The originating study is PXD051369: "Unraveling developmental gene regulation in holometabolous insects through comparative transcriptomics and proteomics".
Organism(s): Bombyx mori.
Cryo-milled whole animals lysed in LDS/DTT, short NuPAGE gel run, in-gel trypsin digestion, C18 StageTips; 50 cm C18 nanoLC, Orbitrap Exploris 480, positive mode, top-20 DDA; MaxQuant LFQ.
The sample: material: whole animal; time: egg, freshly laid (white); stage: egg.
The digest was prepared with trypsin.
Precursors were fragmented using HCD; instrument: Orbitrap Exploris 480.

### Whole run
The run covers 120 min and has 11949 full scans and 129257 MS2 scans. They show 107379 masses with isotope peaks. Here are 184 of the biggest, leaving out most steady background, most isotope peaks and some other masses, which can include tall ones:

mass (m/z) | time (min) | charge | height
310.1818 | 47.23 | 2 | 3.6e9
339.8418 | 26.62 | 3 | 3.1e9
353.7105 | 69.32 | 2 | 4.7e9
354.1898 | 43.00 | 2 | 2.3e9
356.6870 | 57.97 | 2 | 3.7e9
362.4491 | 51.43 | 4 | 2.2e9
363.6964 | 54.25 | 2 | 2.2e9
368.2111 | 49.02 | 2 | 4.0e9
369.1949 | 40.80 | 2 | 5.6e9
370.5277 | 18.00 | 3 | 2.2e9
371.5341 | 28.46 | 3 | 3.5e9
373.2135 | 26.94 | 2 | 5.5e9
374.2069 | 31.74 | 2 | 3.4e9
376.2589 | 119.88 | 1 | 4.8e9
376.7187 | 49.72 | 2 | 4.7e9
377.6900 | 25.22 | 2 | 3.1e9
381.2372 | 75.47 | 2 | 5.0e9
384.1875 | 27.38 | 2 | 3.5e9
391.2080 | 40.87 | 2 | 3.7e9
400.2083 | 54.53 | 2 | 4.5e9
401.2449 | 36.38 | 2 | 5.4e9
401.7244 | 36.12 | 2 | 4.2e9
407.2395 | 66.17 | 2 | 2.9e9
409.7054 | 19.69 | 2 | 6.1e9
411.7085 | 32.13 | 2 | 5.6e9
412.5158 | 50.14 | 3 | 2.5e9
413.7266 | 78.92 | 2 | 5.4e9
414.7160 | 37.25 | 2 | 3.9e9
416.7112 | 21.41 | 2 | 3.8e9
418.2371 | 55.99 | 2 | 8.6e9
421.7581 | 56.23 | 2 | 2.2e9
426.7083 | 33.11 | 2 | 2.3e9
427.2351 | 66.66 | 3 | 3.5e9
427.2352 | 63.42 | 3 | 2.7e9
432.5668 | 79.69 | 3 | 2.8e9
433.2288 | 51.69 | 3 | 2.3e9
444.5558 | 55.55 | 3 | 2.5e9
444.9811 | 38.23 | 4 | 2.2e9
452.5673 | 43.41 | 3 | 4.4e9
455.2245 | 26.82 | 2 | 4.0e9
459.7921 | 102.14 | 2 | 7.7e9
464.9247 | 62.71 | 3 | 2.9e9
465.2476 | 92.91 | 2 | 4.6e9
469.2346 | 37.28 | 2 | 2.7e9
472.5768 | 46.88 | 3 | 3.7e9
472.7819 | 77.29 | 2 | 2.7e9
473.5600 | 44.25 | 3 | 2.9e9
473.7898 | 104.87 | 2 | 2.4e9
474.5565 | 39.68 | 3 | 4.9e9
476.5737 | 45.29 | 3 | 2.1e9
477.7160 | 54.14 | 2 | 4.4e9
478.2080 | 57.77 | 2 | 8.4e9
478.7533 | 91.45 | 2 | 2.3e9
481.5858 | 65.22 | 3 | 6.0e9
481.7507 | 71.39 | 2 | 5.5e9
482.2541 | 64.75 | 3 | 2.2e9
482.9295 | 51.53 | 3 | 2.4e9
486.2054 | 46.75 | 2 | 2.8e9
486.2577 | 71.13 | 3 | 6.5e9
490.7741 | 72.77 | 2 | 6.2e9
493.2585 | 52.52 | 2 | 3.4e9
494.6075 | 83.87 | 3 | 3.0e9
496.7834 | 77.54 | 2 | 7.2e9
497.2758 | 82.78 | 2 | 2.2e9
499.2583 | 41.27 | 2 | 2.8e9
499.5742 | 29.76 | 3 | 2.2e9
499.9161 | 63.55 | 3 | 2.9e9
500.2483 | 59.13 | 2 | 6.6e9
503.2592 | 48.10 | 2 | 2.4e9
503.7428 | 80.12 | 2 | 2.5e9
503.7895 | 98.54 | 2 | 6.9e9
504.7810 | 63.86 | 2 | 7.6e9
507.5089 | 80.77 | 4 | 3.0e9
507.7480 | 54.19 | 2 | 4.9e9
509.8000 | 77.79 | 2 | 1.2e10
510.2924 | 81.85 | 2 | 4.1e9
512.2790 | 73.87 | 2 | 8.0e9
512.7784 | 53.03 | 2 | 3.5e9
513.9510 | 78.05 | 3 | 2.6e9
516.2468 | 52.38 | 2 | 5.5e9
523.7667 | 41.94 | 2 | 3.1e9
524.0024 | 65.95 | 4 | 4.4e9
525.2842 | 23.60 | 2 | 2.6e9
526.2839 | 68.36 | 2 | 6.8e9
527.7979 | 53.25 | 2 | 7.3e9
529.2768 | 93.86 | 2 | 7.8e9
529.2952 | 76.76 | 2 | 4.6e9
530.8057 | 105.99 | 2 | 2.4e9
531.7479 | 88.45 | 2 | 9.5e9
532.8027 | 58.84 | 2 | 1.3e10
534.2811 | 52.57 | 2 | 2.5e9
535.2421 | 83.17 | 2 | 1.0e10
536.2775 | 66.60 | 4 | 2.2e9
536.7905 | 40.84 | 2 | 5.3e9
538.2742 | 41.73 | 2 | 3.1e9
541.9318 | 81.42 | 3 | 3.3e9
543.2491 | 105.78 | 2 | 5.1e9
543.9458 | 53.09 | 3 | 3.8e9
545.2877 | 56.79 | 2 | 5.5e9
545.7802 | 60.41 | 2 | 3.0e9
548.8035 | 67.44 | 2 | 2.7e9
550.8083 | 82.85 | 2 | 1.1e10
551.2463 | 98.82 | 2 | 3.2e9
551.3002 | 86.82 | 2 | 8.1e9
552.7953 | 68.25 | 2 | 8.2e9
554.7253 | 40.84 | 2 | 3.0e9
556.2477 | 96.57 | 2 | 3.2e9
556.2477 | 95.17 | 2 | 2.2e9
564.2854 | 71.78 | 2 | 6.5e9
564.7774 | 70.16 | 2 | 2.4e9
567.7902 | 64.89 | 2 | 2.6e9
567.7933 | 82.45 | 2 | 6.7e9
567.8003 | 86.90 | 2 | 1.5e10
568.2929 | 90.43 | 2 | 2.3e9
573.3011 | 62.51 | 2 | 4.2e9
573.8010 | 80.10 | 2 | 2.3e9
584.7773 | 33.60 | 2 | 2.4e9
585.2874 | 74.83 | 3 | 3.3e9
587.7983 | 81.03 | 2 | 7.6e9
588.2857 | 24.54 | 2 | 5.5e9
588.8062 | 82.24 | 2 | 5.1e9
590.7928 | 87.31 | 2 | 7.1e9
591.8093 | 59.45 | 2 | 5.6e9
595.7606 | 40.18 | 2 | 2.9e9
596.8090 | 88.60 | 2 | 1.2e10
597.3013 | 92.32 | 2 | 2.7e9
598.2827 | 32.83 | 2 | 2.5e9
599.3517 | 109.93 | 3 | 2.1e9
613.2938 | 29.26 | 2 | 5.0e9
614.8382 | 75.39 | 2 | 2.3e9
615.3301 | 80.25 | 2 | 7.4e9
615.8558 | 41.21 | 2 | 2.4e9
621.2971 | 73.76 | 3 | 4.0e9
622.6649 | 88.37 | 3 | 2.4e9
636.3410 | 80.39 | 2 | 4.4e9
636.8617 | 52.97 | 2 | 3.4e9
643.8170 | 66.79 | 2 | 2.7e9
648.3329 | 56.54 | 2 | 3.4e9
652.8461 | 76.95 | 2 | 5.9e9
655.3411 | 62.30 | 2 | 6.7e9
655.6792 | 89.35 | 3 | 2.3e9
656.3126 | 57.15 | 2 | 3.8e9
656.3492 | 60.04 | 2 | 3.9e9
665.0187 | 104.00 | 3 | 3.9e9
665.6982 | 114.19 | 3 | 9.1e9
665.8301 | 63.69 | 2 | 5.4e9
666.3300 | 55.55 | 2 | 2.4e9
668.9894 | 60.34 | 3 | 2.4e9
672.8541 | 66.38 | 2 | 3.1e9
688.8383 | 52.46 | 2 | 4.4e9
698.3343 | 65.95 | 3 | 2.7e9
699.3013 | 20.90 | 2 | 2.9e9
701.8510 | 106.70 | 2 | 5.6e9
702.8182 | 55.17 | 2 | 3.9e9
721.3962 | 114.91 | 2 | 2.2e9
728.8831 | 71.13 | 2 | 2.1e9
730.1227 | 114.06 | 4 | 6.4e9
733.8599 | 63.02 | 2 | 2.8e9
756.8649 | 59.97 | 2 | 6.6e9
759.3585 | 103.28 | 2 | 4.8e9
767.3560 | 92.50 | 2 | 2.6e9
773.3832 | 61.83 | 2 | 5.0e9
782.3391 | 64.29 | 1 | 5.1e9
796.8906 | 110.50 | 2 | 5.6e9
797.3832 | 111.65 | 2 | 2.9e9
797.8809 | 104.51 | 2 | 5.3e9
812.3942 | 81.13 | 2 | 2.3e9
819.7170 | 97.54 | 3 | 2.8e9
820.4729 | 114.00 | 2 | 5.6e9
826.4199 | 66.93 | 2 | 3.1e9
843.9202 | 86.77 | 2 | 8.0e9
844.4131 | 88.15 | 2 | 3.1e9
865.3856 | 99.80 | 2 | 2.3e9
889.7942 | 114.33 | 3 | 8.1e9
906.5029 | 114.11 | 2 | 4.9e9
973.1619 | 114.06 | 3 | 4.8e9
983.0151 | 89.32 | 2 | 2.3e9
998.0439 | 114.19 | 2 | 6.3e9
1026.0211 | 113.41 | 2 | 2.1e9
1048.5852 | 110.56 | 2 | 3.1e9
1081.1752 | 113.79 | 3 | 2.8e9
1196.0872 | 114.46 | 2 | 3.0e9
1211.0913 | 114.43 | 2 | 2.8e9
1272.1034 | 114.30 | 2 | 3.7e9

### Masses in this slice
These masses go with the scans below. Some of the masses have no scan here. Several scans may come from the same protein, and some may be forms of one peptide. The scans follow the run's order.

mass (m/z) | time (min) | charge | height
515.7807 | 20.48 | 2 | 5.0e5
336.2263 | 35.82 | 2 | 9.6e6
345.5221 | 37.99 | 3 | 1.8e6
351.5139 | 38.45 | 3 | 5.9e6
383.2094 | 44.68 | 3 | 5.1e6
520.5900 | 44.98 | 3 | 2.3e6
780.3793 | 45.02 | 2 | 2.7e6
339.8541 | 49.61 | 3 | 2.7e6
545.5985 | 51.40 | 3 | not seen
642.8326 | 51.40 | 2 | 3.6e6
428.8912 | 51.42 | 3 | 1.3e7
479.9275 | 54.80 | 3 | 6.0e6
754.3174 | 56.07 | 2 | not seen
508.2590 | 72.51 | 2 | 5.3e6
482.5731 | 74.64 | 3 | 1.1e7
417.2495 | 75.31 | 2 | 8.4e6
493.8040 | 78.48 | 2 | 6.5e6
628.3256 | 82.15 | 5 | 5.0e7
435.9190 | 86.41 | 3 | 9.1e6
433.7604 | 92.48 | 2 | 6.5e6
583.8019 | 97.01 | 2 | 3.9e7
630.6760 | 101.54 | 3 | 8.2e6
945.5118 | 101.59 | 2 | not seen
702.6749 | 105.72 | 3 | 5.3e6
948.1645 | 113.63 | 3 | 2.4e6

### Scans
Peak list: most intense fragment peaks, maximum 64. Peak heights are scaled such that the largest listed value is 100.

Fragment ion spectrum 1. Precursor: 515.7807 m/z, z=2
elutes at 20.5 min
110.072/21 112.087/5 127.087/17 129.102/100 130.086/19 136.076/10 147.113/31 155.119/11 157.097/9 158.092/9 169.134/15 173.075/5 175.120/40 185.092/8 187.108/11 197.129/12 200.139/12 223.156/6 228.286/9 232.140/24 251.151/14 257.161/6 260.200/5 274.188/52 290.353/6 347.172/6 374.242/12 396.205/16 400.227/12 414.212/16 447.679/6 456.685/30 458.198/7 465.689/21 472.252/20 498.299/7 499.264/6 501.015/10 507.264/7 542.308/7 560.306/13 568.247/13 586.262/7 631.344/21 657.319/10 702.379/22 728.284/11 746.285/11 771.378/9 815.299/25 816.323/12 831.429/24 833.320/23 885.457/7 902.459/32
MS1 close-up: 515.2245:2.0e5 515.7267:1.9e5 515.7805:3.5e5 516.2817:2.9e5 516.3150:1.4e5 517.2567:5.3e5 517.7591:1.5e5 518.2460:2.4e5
Peak labels: 147.113 y(1), 260.200 y(2), 374.242 y(3), 560.306 y(5), 631.344 y(6), 702.379 y(7), 831.429 y(8), 902.459 y(9), 200.139 b(2), 400.227 b(4), 657.319 b(7), 771.378 b(8), 129.102 y(1)-H2O, 130.086 y(1)-NH3, 507.264 precursor-NH3²⁺
Ranking:
1) KAEAAADNLK (0.99)
Source protein: Ubiquitin-like modifier-activating enzyme ATG7 (101745625, A0A8R1WLU5)

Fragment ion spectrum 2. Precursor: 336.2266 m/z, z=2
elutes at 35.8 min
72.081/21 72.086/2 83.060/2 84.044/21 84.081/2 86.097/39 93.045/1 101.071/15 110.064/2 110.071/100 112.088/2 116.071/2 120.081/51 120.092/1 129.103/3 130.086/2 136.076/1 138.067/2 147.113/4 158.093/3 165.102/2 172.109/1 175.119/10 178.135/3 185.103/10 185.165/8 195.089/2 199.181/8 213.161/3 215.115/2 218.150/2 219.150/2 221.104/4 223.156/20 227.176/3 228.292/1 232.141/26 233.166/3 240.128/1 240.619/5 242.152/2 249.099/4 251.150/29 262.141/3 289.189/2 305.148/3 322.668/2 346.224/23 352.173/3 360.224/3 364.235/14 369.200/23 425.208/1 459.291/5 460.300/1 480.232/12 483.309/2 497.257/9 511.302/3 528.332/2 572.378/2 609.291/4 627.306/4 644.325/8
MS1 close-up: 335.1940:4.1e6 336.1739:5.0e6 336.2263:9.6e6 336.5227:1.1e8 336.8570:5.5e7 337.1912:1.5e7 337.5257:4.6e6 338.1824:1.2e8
Peak labels: 147.113 y(1), 218.150 y(2), 289.189 y(3), 360.224 y(4), 459.291 y(5), 572.378 y(6), 213.161 b(2), 129.103 y(1)-H2O, 130.086 y(1)-NH3, 185.165 a(2), 72.081 Imm-V, 84.081 Imm-K-NH3, 86.097 Imm-L/I
Ranking:
1) VLVAAAK (0.99)
Source protein: V-type proton ATPase subunit a (A0A8R2R0B6)
Probable second peptide in the scan: HLLFQHGR (3+), giving 175.119 y(1), 232.141 y(2), 251.150 b(2), 364.235 b(3), 369.200 y(3), 497.257 y(4), 511.302 b(4), 644.325 y(5)

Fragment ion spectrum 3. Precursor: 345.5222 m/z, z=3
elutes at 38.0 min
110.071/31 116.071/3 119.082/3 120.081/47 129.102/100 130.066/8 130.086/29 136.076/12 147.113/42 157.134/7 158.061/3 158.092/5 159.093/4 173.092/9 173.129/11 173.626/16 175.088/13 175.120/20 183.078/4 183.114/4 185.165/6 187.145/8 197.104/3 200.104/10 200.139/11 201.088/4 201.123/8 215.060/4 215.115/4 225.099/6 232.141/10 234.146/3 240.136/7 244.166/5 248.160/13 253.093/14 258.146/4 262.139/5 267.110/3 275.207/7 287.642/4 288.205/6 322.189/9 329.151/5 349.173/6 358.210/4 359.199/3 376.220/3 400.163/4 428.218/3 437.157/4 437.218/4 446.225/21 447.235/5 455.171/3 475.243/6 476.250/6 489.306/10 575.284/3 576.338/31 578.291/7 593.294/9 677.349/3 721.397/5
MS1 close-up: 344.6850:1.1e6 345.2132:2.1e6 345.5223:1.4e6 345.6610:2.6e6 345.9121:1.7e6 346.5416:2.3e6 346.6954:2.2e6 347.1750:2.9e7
Peak labels: 147.113 y(1), 262.139 y(2), 349.173 y(3), 175.088 y(3)²⁺, 446.225 y(4), 593.294 y(5), 129.102 y(1)-H2O, 130.086 y(1)-NH3, 428.218 y(4)-H2O, 575.284 y(5)-H2O, 157.134 a(2), 476.250 int(AEKF), 120.081 Imm-F
Ranking:
1) LAEKFPSDK (0.99)
Source protein: aralkylamine N-acetyltransferase (101737915, A0A8R2M2H8)

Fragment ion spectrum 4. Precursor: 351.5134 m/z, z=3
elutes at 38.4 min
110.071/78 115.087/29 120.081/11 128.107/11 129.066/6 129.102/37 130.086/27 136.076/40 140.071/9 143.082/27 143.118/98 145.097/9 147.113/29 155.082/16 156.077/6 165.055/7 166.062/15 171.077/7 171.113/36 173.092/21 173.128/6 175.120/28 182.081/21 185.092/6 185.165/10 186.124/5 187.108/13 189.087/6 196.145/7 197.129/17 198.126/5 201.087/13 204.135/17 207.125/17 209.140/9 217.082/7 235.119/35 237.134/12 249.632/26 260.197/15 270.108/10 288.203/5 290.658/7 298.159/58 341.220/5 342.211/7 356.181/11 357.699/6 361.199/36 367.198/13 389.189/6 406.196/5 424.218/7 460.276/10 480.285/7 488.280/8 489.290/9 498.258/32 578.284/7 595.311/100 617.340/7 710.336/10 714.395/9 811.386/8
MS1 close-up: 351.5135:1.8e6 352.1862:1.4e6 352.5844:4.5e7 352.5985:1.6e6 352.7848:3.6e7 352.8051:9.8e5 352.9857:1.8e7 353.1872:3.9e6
Peak labels: 175.120 y(1), 361.199 y(2), 498.258 y(3), 249.632 y(3)²⁺, 595.311 y(4), 298.159 y(4)²⁺, 710.336 y(5), 811.386 y(6), 406.196 y(6)²⁺, 171.113 b(2), 578.284 y(4)-NH3, 143.118 a(2), 115.087 int(AA-CO), 143.082 int(AA), 145.097 int(AT-CO), 155.082 int(AT-H2O), 173.092 int(AT), 189.087 int(TD-CO), 207.125 int(PH-CO), 217.082 int(TD), 235.119 int(PH), 110.071 Imm-H
Ranking:
1) VAATDPHWR (0.99)
Source protein: aralkylamine N-acetyltransferase (101737915, A0A8R2M2H8)

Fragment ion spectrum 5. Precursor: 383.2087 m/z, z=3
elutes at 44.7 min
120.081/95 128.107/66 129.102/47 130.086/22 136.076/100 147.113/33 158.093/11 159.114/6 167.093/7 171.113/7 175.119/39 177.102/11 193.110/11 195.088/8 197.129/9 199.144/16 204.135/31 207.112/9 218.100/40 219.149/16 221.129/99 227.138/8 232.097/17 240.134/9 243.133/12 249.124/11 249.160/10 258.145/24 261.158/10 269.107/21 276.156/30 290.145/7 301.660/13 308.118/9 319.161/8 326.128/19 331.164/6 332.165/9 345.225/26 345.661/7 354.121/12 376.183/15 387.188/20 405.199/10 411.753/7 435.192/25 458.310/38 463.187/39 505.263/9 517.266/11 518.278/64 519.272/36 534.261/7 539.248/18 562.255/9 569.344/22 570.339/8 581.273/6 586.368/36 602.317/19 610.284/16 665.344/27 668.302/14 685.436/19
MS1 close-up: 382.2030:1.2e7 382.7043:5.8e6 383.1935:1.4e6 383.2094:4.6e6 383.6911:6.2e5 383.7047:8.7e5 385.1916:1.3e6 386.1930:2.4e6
Peak labels: 175.119 y(1), 345.225 y(3), 458.310 y(4), 586.368 y(5), 685.436 y(6), 411.753 y(7)²⁺, 269.107 b(2), 326.128 b(3), 463.187 b(4), 232.097 b(4)²⁺, 562.255 b(5), 345.661 b(6)²⁺, 158.093 y(1)-NH3, 569.344 y(5)-NH3, 308.118 b(3)-H2O, 435.192 a(4), 534.261 a(5)
Ranking:
1) HMGHVQLGLR (0.99)
Source protein: V-type proton ATPase subunit a (A0A8R2R0B6)

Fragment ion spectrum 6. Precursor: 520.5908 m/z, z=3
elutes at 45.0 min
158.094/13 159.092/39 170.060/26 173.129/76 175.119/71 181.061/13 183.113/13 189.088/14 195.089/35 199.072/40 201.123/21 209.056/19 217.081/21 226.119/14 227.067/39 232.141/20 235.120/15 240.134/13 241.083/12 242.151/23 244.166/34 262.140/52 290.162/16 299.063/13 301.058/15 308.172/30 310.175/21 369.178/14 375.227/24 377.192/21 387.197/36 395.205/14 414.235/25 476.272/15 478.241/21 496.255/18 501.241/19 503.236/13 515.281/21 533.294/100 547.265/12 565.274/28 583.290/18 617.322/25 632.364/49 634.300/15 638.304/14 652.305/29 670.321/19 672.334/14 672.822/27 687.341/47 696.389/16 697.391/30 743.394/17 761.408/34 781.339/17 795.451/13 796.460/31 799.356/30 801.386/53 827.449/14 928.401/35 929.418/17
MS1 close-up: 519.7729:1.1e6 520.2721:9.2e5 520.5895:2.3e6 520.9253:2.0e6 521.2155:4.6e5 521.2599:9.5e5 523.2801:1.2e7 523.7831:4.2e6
Peak labels: 262.140 y(2), 375.227 y(3), 476.272 y(4), 533.294 y(5), 632.364 y(6), 761.408 y(7), 195.089 b(2), 308.172 b(3), 395.205 b(4), 496.255 b(5), 583.290 b(6), 670.321 b(7), 799.356 b(8), 928.401 b(9), 515.281 y(5)-H2O, 743.394 y(7)-H2O, 290.162 b(3)-H2O, 377.192 b(4)-H2O, 478.241 b(5)-H2O, 565.274 b(6)-H2O, 652.305 b(7)-H2O, 781.339 b(8)-H2O
Ranking:
1) HGISTSSEEVGTLDK (0.99)
Source protein: Ubiquitin-like modifier-activating enzyme ATG7 (101745625, A0A8R1WLU5)

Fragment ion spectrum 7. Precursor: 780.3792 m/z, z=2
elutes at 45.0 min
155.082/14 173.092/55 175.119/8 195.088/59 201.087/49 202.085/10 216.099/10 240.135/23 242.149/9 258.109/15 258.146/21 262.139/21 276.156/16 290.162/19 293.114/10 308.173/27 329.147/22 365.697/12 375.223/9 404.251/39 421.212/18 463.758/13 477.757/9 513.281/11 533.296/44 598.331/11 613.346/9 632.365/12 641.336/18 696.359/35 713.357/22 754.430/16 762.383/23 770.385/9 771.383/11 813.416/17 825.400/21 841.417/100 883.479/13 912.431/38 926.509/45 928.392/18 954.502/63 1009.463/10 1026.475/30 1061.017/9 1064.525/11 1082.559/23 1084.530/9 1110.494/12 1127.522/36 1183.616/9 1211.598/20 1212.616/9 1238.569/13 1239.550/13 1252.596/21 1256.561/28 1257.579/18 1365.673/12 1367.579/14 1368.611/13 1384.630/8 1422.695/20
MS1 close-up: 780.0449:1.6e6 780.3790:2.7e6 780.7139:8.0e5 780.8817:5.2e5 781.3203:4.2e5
Same neutral mass as scan 6, in a different charge state and at about the same time. Recurring here: scan 6's b(2), b(3), b(9), y(2), y(3), y(5) and y(6).
Peak labels: 262.139 y(2), 375.223 y(3), 533.296 y(5), 632.365 y(6), 1064.525 y(10), 1252.596 y(12), 1365.673 y(13), 1422.695 y(14), 195.088 b(2), 308.173 b(3), 928.392 b(9), 290.162 b(3)-H2O, 1009.463 b(10)-H2O, 771.383 precursor-H2O²⁺, 240.135 int(GIS-H2O), 258.146 int(GIS)
Ranking:
1) HGISTSSEEVGTLDK (0.99)
Source protein: Ubiquitin-like modifier-activating enzyme ATG7 (101745625, A0A8R1WLU5)
Probable second peptide in the scan: AEQIRDQIQETNSEYEKEK (3+), giving 201.087 b(2), 276.156 y(2), 329.147 b(3), 404.251 y(3), 598.331 b(5), 696.359 y(5), 713.357 b(6), 825.400 y(6), 841.417 b(7), 912.431 y(7), 954.502 b(8), 1026.475 y(8), 1082.559 b(9), 1127.522 y(9), 1211.598 b(10), 1256.561 y(10), 1384.630 y(11)

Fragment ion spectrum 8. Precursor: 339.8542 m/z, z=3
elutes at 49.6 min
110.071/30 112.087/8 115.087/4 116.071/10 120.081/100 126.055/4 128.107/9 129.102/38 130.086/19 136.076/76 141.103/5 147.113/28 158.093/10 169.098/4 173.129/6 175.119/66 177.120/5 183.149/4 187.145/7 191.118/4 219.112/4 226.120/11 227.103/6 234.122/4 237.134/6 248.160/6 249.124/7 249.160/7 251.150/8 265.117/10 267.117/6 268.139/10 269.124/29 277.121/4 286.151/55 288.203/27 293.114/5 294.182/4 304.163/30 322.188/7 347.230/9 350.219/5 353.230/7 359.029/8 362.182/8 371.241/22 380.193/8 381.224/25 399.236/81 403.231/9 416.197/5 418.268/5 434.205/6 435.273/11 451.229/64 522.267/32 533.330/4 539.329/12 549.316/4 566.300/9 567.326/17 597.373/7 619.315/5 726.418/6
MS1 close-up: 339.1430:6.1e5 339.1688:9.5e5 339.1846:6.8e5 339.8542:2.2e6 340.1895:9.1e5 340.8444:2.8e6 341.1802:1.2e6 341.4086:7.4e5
Peak labels: 175.119 y(1), 304.163 y(2), 451.229 y(3), 226.120 y(3)²⁺, 522.267 y(4), 619.315 y(5), 286.151 b(2), 399.236 b(3), 567.326 b(5), 158.093 y(1)-NH3, 434.205 y(3)-NH3, 268.139 b(2)-H2O, 269.124 b(2)-NH3, 381.224 b(3)-H2O, 191.118 b(3)-H2O²⁺, 549.316 b(5)-H2O, 371.241 a(3), 539.329 a(5), 141.103 int(PA-CO), 169.098 int(PA), 219.112 int(AF), 249.124 int(FE-CO), 277.121 int(FE), 112.087 Imm-R-NH3, 120.081 Imm-F
Ranking:
1) ERIPAFER (0.99)
Source protein: V-type proton ATPase subunit a (A0A8R2R0B6)

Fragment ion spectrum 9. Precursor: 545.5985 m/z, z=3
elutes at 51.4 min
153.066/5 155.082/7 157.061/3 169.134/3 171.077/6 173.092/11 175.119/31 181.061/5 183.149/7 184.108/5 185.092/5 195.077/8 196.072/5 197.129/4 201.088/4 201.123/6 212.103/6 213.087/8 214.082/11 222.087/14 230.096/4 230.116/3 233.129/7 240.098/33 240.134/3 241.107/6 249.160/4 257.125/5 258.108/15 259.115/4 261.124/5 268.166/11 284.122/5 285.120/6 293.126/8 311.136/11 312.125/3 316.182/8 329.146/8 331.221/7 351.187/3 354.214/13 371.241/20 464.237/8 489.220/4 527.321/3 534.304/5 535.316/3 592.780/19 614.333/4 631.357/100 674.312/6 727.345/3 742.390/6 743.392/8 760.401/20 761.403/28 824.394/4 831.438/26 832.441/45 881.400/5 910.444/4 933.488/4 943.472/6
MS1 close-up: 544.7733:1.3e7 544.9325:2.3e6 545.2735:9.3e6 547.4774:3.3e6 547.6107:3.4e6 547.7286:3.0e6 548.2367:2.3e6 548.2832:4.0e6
Peak labels: 175.119 y(1), 331.221 y(2), 614.333 y(5), 351.187 y(6)²⁺, 464.237 y(8)²⁺, 592.780 y(10)²⁺, 674.312 y(11)²⁺, 173.092 b(2), 910.444 y(8)-NH3, 155.082 b(2)-H2O, 268.166 b(3)-H2O
Ranking:
1) ATLYPC(cam)PESPADRR via the M+2 peak (0.99)
Source protein: V-type proton ATPase subunit a (A0A8R2R0B6)

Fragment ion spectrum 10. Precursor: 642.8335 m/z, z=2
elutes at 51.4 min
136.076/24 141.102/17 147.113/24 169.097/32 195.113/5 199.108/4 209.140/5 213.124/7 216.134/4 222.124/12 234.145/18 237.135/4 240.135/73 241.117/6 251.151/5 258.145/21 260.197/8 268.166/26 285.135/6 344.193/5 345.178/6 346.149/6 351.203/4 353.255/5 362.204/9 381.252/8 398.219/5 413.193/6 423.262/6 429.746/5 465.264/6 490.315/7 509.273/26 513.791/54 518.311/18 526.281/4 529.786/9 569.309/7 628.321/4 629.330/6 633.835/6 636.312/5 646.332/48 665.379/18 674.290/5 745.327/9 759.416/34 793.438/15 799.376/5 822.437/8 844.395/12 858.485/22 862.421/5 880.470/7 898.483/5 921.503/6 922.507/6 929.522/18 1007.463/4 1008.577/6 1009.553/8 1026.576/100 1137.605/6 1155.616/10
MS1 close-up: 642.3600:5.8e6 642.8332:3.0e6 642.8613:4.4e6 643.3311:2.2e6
Peak labels: 147.113 y(1), 260.197 y(2), 423.262 y(3), 822.437 y(7), 921.503 y(8), 529.786 y(9)²⁺, 1155.616 y(10), 1137.605 y(10)-H2O, 569.309 y(10)-H2O²⁺, 346.149 b(3)-H2O, 674.290 b(6)-H2O, 745.327 b(7)-H2O, 844.395 b(8)-H2O, 1007.463 b(9)-H2O, 199.108 a(2), 633.835 precursor-H2O²⁺, 136.076 Imm-Y, 922.507 y(8) iso1
Ranking:
1) EPHVNDAVYIK (0.99)
Source protein: aralkylamine N-acetyltransferase (101737915, A0A8R2M2H8)

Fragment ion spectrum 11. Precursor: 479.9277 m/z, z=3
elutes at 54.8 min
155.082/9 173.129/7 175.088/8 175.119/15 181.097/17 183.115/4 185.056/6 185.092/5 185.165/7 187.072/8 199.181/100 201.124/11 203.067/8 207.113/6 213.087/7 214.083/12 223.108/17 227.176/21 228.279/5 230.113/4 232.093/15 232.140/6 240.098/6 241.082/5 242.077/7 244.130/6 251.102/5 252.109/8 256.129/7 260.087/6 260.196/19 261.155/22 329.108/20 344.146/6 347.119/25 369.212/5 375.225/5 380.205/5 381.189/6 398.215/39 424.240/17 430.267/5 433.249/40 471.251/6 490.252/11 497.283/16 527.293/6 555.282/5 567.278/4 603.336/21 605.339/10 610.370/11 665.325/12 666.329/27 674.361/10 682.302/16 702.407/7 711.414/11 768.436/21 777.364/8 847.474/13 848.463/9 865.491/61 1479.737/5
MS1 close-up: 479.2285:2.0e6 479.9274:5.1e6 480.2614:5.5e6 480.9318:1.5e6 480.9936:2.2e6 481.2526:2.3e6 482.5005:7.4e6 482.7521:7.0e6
Peak labels: 261.155 y(2), 398.215 y(3), 497.283 y(4), 610.370 y(5), 711.414 y(6), 768.436 y(7), 865.491 y(8), 433.249 y(8)²⁺, 227.176 b(2), 244.130 y(2)-NH3, 380.205 y(3)-H2O, 381.189 y(3)-NH3, 847.474 y(8)-H2O, 848.463 y(8)-NH3, 424.240 y(8)-H2O²⁺, 555.282 b(6)-H2O, 199.181 a(2), 155.082 int(PG), 173.129 int(LS-CO), 183.115 int(LS-H2O), 185.056 int(SD-H2O), 185.092 int(DP-CO), 201.124 int(LS), 203.067 int(SD), 213.087 int(DP), 214.083 int(SGS-H2O), 232.093 int(SGS), 242.077 int(GSD-H2O), 252.109 int(HN), 256.129 int(PGT), 260.087 int(GSD), 347.119 int(SGSD), 369.212 int(PGTL), 605.339 int(PGTLVH)
Ranking:
1) LLSGSDPGTLVHNK (0.99)
Source protein: aralkylamine N-acetyltransferase (101737915, A0A8R2M2H8)

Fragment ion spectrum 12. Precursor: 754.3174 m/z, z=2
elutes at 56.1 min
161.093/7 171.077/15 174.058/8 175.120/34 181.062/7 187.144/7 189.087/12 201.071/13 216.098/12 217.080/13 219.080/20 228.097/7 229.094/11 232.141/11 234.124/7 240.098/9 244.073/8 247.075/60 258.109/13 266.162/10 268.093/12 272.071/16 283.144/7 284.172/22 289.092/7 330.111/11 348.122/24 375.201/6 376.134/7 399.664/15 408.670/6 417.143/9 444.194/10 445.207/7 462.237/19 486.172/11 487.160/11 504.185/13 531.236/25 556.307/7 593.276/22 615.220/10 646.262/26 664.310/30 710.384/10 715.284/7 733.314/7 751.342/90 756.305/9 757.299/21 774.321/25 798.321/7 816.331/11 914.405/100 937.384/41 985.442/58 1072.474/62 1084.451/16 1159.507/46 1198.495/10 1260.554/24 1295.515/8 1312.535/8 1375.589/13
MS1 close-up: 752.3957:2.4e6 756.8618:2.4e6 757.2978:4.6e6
Peak labels: 175.120 y(1), 375.201 y(3), 462.237 y(4), 593.276 y(5), 664.310 y(6), 751.342 y(7), 914.405 y(8), 985.442 y(9), 1072.474 y(10), 1159.507 y(11), 1260.554 y(12), 1375.589 y(13), 247.075 b(2), 348.122 b(3), 445.207 y(4)-NH3, 330.111 b(3)-H2O, 417.143 b(4)-H2O, 219.080 a(2), 161.093 int(TS-CO), 171.077 int(TS-H2O), 189.087 int(TS), 217.080 int(DT)
Ranking:
1) MDTSSAYSAMSAER via the M+1 peak (0.99)
Source protein: aralkylamine N-acetyltransferase (101737915, A0A8R2M2H8)

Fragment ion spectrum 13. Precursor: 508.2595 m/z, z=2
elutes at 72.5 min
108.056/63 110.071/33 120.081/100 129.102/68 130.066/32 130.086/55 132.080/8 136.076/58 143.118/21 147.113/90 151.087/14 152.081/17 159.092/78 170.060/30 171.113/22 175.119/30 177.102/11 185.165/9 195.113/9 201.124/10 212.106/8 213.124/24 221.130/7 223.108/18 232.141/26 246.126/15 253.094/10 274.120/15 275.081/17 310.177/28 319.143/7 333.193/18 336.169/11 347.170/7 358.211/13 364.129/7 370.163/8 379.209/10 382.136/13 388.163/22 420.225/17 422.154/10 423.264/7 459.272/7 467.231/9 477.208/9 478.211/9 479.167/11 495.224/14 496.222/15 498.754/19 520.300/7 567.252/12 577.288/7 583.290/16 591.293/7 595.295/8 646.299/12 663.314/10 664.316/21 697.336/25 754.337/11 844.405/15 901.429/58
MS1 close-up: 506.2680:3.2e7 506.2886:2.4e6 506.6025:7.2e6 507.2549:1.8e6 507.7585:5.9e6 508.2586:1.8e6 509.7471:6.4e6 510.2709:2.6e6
Peak labels: 147.113 y(1), 310.177 y(2), 423.264 y(3), 583.290 y(4), 697.336 y(5), 844.405 y(6), 901.429 y(7), 171.113 b(2), 129.102 y(1)-H2O, 130.086 y(1)-NH3, 143.118 a(2), 498.754 precursor-H2O²⁺, 319.143 int(GFN), 388.163 int(NC(cam)I), 422.154 int(FNC(cam)), 120.081 Imm-F, 136.076 Imm-Y
Ranking:
1) LGFNC(cam)IYK via the M+1 peak (0.99)
Source protein: aralkylamine N-acetyltransferase (101737915, A0A8R2M2H8)

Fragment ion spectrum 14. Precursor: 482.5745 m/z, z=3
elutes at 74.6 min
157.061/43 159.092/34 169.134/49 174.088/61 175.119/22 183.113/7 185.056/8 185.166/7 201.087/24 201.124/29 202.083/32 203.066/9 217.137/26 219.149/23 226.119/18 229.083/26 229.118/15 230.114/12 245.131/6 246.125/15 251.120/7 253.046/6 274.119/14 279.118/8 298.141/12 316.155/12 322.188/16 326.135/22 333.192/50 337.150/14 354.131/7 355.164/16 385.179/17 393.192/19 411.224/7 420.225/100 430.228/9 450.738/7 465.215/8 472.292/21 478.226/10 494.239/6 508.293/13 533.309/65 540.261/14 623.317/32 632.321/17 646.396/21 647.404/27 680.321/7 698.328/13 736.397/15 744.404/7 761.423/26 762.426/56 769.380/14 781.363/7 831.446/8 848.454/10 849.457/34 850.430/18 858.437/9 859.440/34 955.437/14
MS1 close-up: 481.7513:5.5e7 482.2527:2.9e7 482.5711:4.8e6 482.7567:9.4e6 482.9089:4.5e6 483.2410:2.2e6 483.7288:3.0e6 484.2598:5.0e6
Peak labels: 175.119 y(1), 472.292 y(4), 632.321 y(5), 769.380 y(6), 955.437 y(8), 478.226 y(8)²⁺, 245.131 b(2), 217.137 a(2)
Ranking:
1) LMFVADHC(cam)PSLR (0.80)
Source protein: G protein pathway suppressor 1 (693104, Q2F5R2), if the peptide is right
Probable second peptide in the scan: NSDLISWK (2+), giving 202.083 b(2), 333.192 y(2), 420.225 y(3), 533.309 y(4), 646.396 y(5), 761.423 y(6), 848.454 y(7)

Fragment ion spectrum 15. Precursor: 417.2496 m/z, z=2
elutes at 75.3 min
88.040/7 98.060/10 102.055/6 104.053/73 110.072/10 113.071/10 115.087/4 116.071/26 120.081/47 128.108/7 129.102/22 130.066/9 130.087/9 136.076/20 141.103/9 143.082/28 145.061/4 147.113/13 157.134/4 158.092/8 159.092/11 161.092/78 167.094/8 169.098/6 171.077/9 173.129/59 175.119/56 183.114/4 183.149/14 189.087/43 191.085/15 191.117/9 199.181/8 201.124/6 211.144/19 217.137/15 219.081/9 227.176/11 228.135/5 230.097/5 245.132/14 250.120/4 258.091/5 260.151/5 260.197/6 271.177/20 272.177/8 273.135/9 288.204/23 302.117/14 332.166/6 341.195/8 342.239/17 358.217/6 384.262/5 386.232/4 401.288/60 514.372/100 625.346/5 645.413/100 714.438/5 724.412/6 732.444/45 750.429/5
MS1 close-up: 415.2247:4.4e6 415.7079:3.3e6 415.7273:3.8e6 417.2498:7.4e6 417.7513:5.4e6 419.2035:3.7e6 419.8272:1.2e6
Peak labels: 175.119 y(1), 288.204 y(2), 401.288 y(3), 514.372 y(4), 645.413 y(5), 732.444 y(6), 189.087 b(2), 158.092 y(1)-NH3, 271.177 y(2)-NH3, 384.262 y(3)-NH3, 714.438 y(6)-H2O, 358.217 y(6)-NH3²⁺, 171.077 b(2)-H2O, 302.117 b(3)-H2O, 161.092 a(2), 191.085 int(SM-CO), 199.181 int(LI-CO), 217.137 int(ML-CO), 219.081 int(SM), 227.176 int(LI), 245.132 int(ML), 332.166 int(SML), 104.053 Imm-M
Ranking:
1) TSMLILR (0.99)
Source protein: G protein pathway suppressor 1 (693104, Q2F5R2)

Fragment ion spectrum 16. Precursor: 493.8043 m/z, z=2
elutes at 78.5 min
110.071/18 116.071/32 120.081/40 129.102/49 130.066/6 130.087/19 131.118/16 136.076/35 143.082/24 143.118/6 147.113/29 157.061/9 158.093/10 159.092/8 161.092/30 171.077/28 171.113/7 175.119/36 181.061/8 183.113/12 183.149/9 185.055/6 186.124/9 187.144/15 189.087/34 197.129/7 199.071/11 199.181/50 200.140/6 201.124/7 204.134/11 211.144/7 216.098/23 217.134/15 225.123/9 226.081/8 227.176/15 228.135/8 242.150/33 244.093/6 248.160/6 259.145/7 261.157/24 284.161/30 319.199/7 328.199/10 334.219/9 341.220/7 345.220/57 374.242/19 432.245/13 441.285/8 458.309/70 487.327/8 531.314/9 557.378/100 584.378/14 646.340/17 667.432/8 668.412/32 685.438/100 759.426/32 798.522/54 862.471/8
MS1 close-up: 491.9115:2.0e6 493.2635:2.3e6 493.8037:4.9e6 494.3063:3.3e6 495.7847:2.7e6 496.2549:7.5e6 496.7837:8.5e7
Peak labels: 175.119 y(1), 458.309 y(4), 557.378 y(5), 685.438 y(6), 798.522 y(7), 189.087 b(2), 158.093 y(1)-NH3, 328.199 y(3)-NH3, 441.285 y(4)-NH3, 668.412 y(6)-NH3, 171.077 b(2)-H2O, 284.161 b(3)-H2O, 161.092 a(2), 143.118 int(IG-CO), 171.113 int(IG), 200.140 int(QV-CO), 228.135 int(QV), 242.150 int(LQ), 341.220 int(LQV)
Ranking:
1) STLQVIGLR (0.99)
Source protein: Ubiquitin-like modifier-activating enzyme ATG7 (101745625, A0A8R1WLU5)
Probable second peptide in the scan: LLLDVSPTK (2+), giving 147.113 y(1), 227.176 b(2), 248.160 y(2), 432.245 y(4), 531.314 y(5), 646.340 y(6), 759.426 y(7)

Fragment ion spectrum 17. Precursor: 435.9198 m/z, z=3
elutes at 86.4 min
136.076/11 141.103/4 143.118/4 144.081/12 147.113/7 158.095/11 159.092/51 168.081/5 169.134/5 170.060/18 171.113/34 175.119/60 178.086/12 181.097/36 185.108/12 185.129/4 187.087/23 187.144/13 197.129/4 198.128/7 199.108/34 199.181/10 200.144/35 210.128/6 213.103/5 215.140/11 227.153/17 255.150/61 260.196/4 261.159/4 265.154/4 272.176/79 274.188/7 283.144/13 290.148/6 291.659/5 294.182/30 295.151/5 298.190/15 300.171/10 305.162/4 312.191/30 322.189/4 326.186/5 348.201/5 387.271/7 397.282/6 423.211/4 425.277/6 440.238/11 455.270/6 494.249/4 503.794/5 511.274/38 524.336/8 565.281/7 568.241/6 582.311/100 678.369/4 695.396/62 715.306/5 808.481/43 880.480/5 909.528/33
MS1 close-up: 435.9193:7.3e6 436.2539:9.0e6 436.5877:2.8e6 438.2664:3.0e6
Peak labels: 175.119 y(1), 440.238 y(3), 511.274 y(4), 582.311 y(5), 291.659 y(5)²⁺, 695.396 y(6), 348.201 y(6)²⁺, 808.481 y(7), 909.528 y(8), 455.270 y(8)²⁺, 503.794 y(9)²⁺, 300.171 b(2), 158.095 y(1)-NH3, 295.151 y(2)-NH3, 423.211 y(3)-NH3, 494.249 y(4)-NH3, 565.281 y(5)-NH3, 283.144 y(5)-NH3²⁺, 678.369 y(6)-NH3, 272.176 a(2), 171.113 int(PT-CO), 181.097 int(PT-H2O), 185.129 int(IA), 187.144 int(TL-CO), 197.129 int(TL-H2O), 199.108 int(PT), 215.140 int(TL), 294.182 int(LPT-H2O), 312.191 int(LPT), 425.277 int(LPTL), 159.092 Imm-W
Ranking:
1) WLPTLIAAQHR (0.99)
Source protein: Ubiquitin-like modifier-activating enzyme ATG7 (101745625, A0A8R1WLU5)

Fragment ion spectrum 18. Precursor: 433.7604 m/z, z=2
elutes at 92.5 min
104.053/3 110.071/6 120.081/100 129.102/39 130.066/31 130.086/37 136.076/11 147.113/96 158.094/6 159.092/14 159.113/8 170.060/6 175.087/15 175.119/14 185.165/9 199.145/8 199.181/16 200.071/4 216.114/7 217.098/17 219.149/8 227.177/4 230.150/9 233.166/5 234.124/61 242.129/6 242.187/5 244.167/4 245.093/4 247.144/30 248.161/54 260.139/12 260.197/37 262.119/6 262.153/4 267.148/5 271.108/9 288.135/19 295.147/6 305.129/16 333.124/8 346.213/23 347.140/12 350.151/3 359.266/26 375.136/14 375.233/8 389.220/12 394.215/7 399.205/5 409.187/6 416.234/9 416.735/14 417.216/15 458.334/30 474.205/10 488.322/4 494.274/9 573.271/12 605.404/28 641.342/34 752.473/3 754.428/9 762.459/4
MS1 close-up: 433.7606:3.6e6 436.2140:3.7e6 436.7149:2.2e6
Peak labels: 147.113 y(1), 260.197 y(2), 359.266 y(3), 458.334 y(4), 605.404 y(5), 752.473 y(6), 262.119 b(2), 409.187 b(3), 129.102 y(1)-H2O, 130.086 y(1)-NH3, 242.187 y(2)-H2O, 245.093 b(2)-NH3, 234.124 a(2), 199.145 int(VV), 219.149 int(FV-CO), 247.144 int(FV), 267.148 int(FF-CO), 295.147 int(FF), 346.213 int(FVV), 394.215 int(FFV), 120.081 Imm-F
Ranking:
1) NFFVVIK (0.99)
Source protein: Ubiquitin-like modifier-activating enzyme ATG7 (101745625, A0A8R1WLU5)

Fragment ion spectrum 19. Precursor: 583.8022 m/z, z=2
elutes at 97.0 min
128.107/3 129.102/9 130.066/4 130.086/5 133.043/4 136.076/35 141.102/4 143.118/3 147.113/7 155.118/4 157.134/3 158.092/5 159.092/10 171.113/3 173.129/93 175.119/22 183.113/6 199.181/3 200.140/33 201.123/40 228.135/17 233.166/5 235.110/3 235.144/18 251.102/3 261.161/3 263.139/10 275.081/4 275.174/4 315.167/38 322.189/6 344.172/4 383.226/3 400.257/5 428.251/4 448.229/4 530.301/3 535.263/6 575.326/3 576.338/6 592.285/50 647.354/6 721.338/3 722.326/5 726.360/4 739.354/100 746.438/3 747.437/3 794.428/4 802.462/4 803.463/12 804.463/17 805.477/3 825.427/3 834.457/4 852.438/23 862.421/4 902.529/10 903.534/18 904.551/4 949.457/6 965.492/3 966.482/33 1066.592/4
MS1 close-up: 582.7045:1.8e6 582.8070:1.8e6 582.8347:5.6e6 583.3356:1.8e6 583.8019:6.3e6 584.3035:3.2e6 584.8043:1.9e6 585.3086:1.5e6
Peak labels: 175.119 y(1), 448.229 y(3), 535.263 y(4), 592.285 y(5), 739.354 y(6), 852.438 y(7), 966.482 y(8), 201.123 b(2), 315.167 b(3), 428.251 b(4), 158.092 y(1)-NH3, 344.172 y(2)-NH3, 721.338 y(6)-H2O, 722.326 y(6)-NH3, 949.457 y(8)-NH3, 183.113 b(2)-H2O, 173.129 a(2), 400.257 a(4), 200.140 int(LN-CO), 228.135 int(LN), 233.166 int(IF-CO), 261.161 int(IF), 159.092 Imm-W
Ranking:
1) SLNIFGSSWR (0.99)
Source protein: V-type proton ATPase subunit a (A0A8R2R0B6)

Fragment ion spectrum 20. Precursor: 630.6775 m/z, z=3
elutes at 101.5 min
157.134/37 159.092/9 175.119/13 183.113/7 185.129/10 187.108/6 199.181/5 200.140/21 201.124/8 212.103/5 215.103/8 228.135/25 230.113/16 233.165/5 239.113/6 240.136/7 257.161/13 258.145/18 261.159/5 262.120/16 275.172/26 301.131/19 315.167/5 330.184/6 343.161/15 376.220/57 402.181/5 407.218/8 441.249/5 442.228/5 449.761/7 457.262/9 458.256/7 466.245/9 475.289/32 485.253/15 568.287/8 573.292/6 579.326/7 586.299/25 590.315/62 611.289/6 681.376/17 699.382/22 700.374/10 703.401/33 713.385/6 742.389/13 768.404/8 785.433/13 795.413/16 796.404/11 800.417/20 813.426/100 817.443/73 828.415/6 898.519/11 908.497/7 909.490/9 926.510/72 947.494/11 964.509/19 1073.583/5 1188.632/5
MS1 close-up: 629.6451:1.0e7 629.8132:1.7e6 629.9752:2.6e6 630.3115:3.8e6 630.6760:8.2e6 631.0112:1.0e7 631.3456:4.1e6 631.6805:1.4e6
Peak labels: 275.172 y(2), 376.220 y(3), 475.289 y(4), 590.315 y(5), 703.401 y(6), 817.443 y(7), 964.509 y(8), 185.129 b(2), 485.253 b(4), 586.299 b(5), 699.382 b(6), 813.426 b(7), 407.218 b(7)²⁺, 926.510 b(8), 1073.583 b(9), 257.161 y(2)-H2O, 258.145 y(2)-NH3, 573.292 y(5)-NH3, 800.417 y(7)-NH3, 947.494 y(8)-NH3, 330.184 b(3)-H2O, 568.287 b(5)-H2O, 681.376 b(6)-H2O, 795.413 b(7)-H2O, 796.404 b(7)-NH3, 908.497 b(8)-H2O, 909.490 b(8)-NH3, 157.134 a(2), 785.433 a(7), 898.519 a(8), 183.113 int(VT-H2O), 187.108 int(DV-CO), 200.140 int(LN-CO), 201.124 int(VT), 212.103 int(TQ-H2O), 215.103 int(DV), 228.135 int(LN), 230.113 int(TQ), 233.165 int(LF-CO), 239.113 int(HT), 261.159 int(LF), 262.120 int(FN), 301.131 int(YH), 343.161 int(NLD), 402.181 int(YHT), 442.228 int(NLDV), 466.245 int(HTLN)
Ranking:
1) AIYHTLNLFNLDVTQK (0.99)
Source protein: V-type proton ATPase subunit a (A0A8R2R0B6)

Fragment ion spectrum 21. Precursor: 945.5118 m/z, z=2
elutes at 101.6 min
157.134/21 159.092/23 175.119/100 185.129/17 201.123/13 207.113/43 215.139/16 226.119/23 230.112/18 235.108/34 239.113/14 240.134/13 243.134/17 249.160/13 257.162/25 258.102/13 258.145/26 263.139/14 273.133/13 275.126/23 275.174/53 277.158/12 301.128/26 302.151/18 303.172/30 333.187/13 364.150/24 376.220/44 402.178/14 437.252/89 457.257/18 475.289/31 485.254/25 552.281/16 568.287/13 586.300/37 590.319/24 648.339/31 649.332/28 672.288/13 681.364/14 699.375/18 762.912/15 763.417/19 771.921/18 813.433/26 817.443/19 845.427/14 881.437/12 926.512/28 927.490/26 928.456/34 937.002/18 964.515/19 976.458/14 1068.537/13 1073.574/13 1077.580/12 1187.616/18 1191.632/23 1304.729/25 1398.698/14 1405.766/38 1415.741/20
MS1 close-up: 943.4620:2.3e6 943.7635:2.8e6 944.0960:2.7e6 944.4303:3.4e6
Same neutral mass as scan 20, in a different charge state and at about the same time. Shared peaks include that scan's b(8), b(9), y(2), y(3), y(4), y(5), y(7) and y(8).
Peak labels: 275.174 y(2), 376.220 y(3), 475.289 y(4), 590.319 y(5), 817.443 y(7), 964.515 y(8), 1077.580 y(9), 1191.632 y(10), 1304.729 y(11), 1405.766 y(12), 771.921 y(13)²⁺, 185.129 b(2), 485.254 b(4), 586.300 b(5), 699.375 b(6), 813.433 b(7), 926.512 b(8), 1073.574 b(9), 1187.616 b(10), 1415.741 b(12), 257.162 y(2)-H2O, 258.145 y(2)-NH3, 762.912 y(13)-H2O²⁺, 763.417 y(13)-NH3²⁺, 568.287 b(5)-H2O, 681.364 b(6)-H2O, 1398.698 b(12)-NH3, 157.134 a(2), 457.257 a(4), 937.002 precursor-NH3²⁺, 201.123 int(VT), 215.139 int(TL), 230.112 int(TQ), 239.113 int(HT), 249.160 int(IY-CO), 273.133 int(YH-CO), 277.158 int(IY), 301.128 int(YH), 402.178 int(YHT)
Ranking:
1) AIYHTLNLFNLDVTQK (0.99)
Source protein: V-type proton ATPase subunit a (A0A8R2R0B6)

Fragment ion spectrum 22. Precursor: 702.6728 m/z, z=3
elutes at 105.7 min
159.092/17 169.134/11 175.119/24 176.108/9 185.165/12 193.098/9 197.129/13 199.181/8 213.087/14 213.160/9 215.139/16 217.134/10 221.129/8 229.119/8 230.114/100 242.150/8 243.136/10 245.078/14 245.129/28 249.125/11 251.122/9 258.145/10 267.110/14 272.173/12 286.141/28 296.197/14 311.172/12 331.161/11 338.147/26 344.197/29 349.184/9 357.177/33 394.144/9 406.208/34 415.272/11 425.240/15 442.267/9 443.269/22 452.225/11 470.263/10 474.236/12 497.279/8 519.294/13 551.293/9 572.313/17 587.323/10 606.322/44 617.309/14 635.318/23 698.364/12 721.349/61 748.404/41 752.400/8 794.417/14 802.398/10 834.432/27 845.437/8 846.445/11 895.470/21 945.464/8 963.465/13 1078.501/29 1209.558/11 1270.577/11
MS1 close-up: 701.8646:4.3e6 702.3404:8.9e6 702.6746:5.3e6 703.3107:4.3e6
Peak labels: 175.119 y(1), 272.173 y(2), 497.279 y(4), 349.184 y(6)²⁺, 794.417 y(7), 286.141 b(3), 551.293 y(5)-NH3, 258.145 a(3)
Ranking:
1) DGIPMLEIPGEC(cam)PEAPQPR (0.90)
Source protein: V-type proton ATPase subunit a (A0A8R2R0B6)
Probable second peptide in the scan: EHAPSIIFMDEIDSIGSSR (3+), giving 267.110 b(2), 338.147 b(3), 406.208 y(4), 519.294 y(5), 606.322 y(6), 635.318 b(6), 721.349 y(7), 748.404 b(7), 834.432 y(8), 895.470 b(8), 1078.501 y(10), 1270.577 b(11)

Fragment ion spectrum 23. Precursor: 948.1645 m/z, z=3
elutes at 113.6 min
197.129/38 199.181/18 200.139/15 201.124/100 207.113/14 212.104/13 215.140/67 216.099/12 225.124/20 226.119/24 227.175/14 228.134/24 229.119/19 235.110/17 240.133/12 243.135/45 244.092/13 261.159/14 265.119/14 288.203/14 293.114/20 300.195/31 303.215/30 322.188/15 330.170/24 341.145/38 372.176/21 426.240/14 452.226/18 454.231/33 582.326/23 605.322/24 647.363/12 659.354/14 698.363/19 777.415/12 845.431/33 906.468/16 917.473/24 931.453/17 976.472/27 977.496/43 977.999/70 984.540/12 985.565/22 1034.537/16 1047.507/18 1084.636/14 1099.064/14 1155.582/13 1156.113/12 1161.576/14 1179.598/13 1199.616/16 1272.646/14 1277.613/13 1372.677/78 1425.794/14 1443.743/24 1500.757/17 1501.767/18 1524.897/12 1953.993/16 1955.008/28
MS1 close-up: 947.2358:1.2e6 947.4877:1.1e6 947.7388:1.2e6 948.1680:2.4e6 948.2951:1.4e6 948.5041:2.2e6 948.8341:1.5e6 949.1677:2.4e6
Peak labels: 1047.507 y(9), 1372.677 y(12), 1500.757 y(13), 1953.993 y(17), 977.496 y(17)²⁺, 201.124 b(2), 300.195 b(3), 1099.064 b(20)²⁺, 216.099 int(SAG), 330.170 int(SIE), 341.145 int(PQD), 454.231 int(IPQD), 582.326 int(PQDIK), 977.999 y(17)²⁺ iso1, 1501.767 y(13) iso1, 1955.008 y(17) iso1
Ranking:
1) SLVFSIEIPQDIKPVESAGWVGWER (0.90)
Source protein: Ubiquitin-like modifier-activating enzyme ATG7 (101745625, A0A8R1WLU5)

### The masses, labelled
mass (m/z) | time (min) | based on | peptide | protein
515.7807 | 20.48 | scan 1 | KAEAAADNLK | Ubiquitin-like modifier-activating enzyme ATG7 (A0A8R1WLU5)
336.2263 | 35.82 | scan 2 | VLVAAAK | V-type proton ATPase subunit a (A0A8R2R0B6)
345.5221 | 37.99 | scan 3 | LAEKFPSDK | aralkylamine N-acetyltransferase (A0A8R2M2H8)
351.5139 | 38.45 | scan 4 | VAATDPHWR | aralkylamine N-acetyltransferase (A0A8R2M2H8)
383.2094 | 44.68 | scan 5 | HMGHVQLGLR | V-type proton ATPase subunit a (A0A8R2R0B6)
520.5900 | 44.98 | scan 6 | HGISTSSEEVGTLDK | Ubiquitin-like modifier-activating enzyme ATG7 (A0A8R1WLU5)
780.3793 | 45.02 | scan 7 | HGISTSSEEVGTLDK | Ubiquitin-like modifier-activating enzyme ATG7 (A0A8R1WLU5)
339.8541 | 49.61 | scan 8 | ERIPAFER | V-type proton ATPase subunit a (A0A8R2R0B6)
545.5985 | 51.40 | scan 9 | ATLYPC(cam)PESPADRR via the M+2 peak | V-type proton ATPase subunit a (A0A8R2R0B6)
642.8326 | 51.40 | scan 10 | EPHVNDAVYIK | aralkylamine N-acetyltransferase (A0A8R2M2H8)
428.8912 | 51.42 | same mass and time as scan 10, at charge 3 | EPHVNDAVYIK | aralkylamine N-acetyltransferase (A0A8R2M2H8)
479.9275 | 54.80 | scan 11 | LLSGSDPGTLVHNK | aralkylamine N-acetyltransferase (A0A8R2M2H8)
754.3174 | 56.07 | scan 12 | MDTSSAYSAMSAER via the M+1 peak | aralkylamine N-acetyltransferase (A0A8R2M2H8)
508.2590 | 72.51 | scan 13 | LGFNC(cam)IYK via the M+1 peak | aralkylamine N-acetyltransferase (A0A8R2M2H8)
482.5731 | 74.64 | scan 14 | LMFVADHC(cam)PSLR (uncertain) | G protein pathway suppressor 1 (Q2F5R2), if the peptide is right
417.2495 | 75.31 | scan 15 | TSMLILR | G protein pathway suppressor 1 (Q2F5R2)
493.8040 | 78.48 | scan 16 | STLQVIGLR | Ubiquitin-like modifier-activating enzyme ATG7 (A0A8R1WLU5)
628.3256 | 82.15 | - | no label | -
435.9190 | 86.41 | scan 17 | WLPTLIAAQHR | Ubiquitin-like modifier-activating enzyme ATG7 (A0A8R1WLU5)
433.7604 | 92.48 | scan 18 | NFFVVIK | Ubiquitin-like modifier-activating enzyme ATG7 (A0A8R1WLU5)
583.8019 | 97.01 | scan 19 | SLNIFGSSWR | V-type proton ATPase subunit a (A0A8R2R0B6)
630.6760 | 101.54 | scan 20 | AIYHTLNLFNLDVTQK | V-type proton ATPase subunit a (A0A8R2R0B6)
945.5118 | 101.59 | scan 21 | AIYHTLNLFNLDVTQK | V-type proton ATPase subunit a (A0A8R2R0B6)
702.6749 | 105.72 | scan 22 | DGIPMLEIPGEC(cam)PEAPQPR | V-type proton ATPase subunit a (A0A8R2R0B6)
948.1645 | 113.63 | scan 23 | SLVFSIEIPQDIKPVESAGWVGWER | Ubiquitin-like modifier-activating enzyme ATG7 (A0A8R1WLU5)

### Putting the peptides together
- Scans 1, 6, 7, 16, 17, 18 and 23: 6 peptides of Ubiquitin-like modifier-activating enzyme ATG7 (101745625, A0A8R1WLU5). These scans cover residues 188-194, 257-265, 275-299, 406-415, 473-483 and 501-515 of its 681 residues.
- Scans 2, 5, 8, 9, 19, 20, 21 and 22: 7 peptides of V-type proton ATPase subunit a (A0A8R2R0B6). These scans cover residues 75-93, 165-174, 194-201, 258-271, 298-304, 318-333 and 487-496 of its 852 residues.
- Scans 3, 4, 10, 11, 12 and 13: 6 peptides of aralkylamine N-acetyltransferase (101737915, A0A8R2M2H8). These scans cover residues 128-136, 143-151, 177-198 and 216-240 of its 241 residues.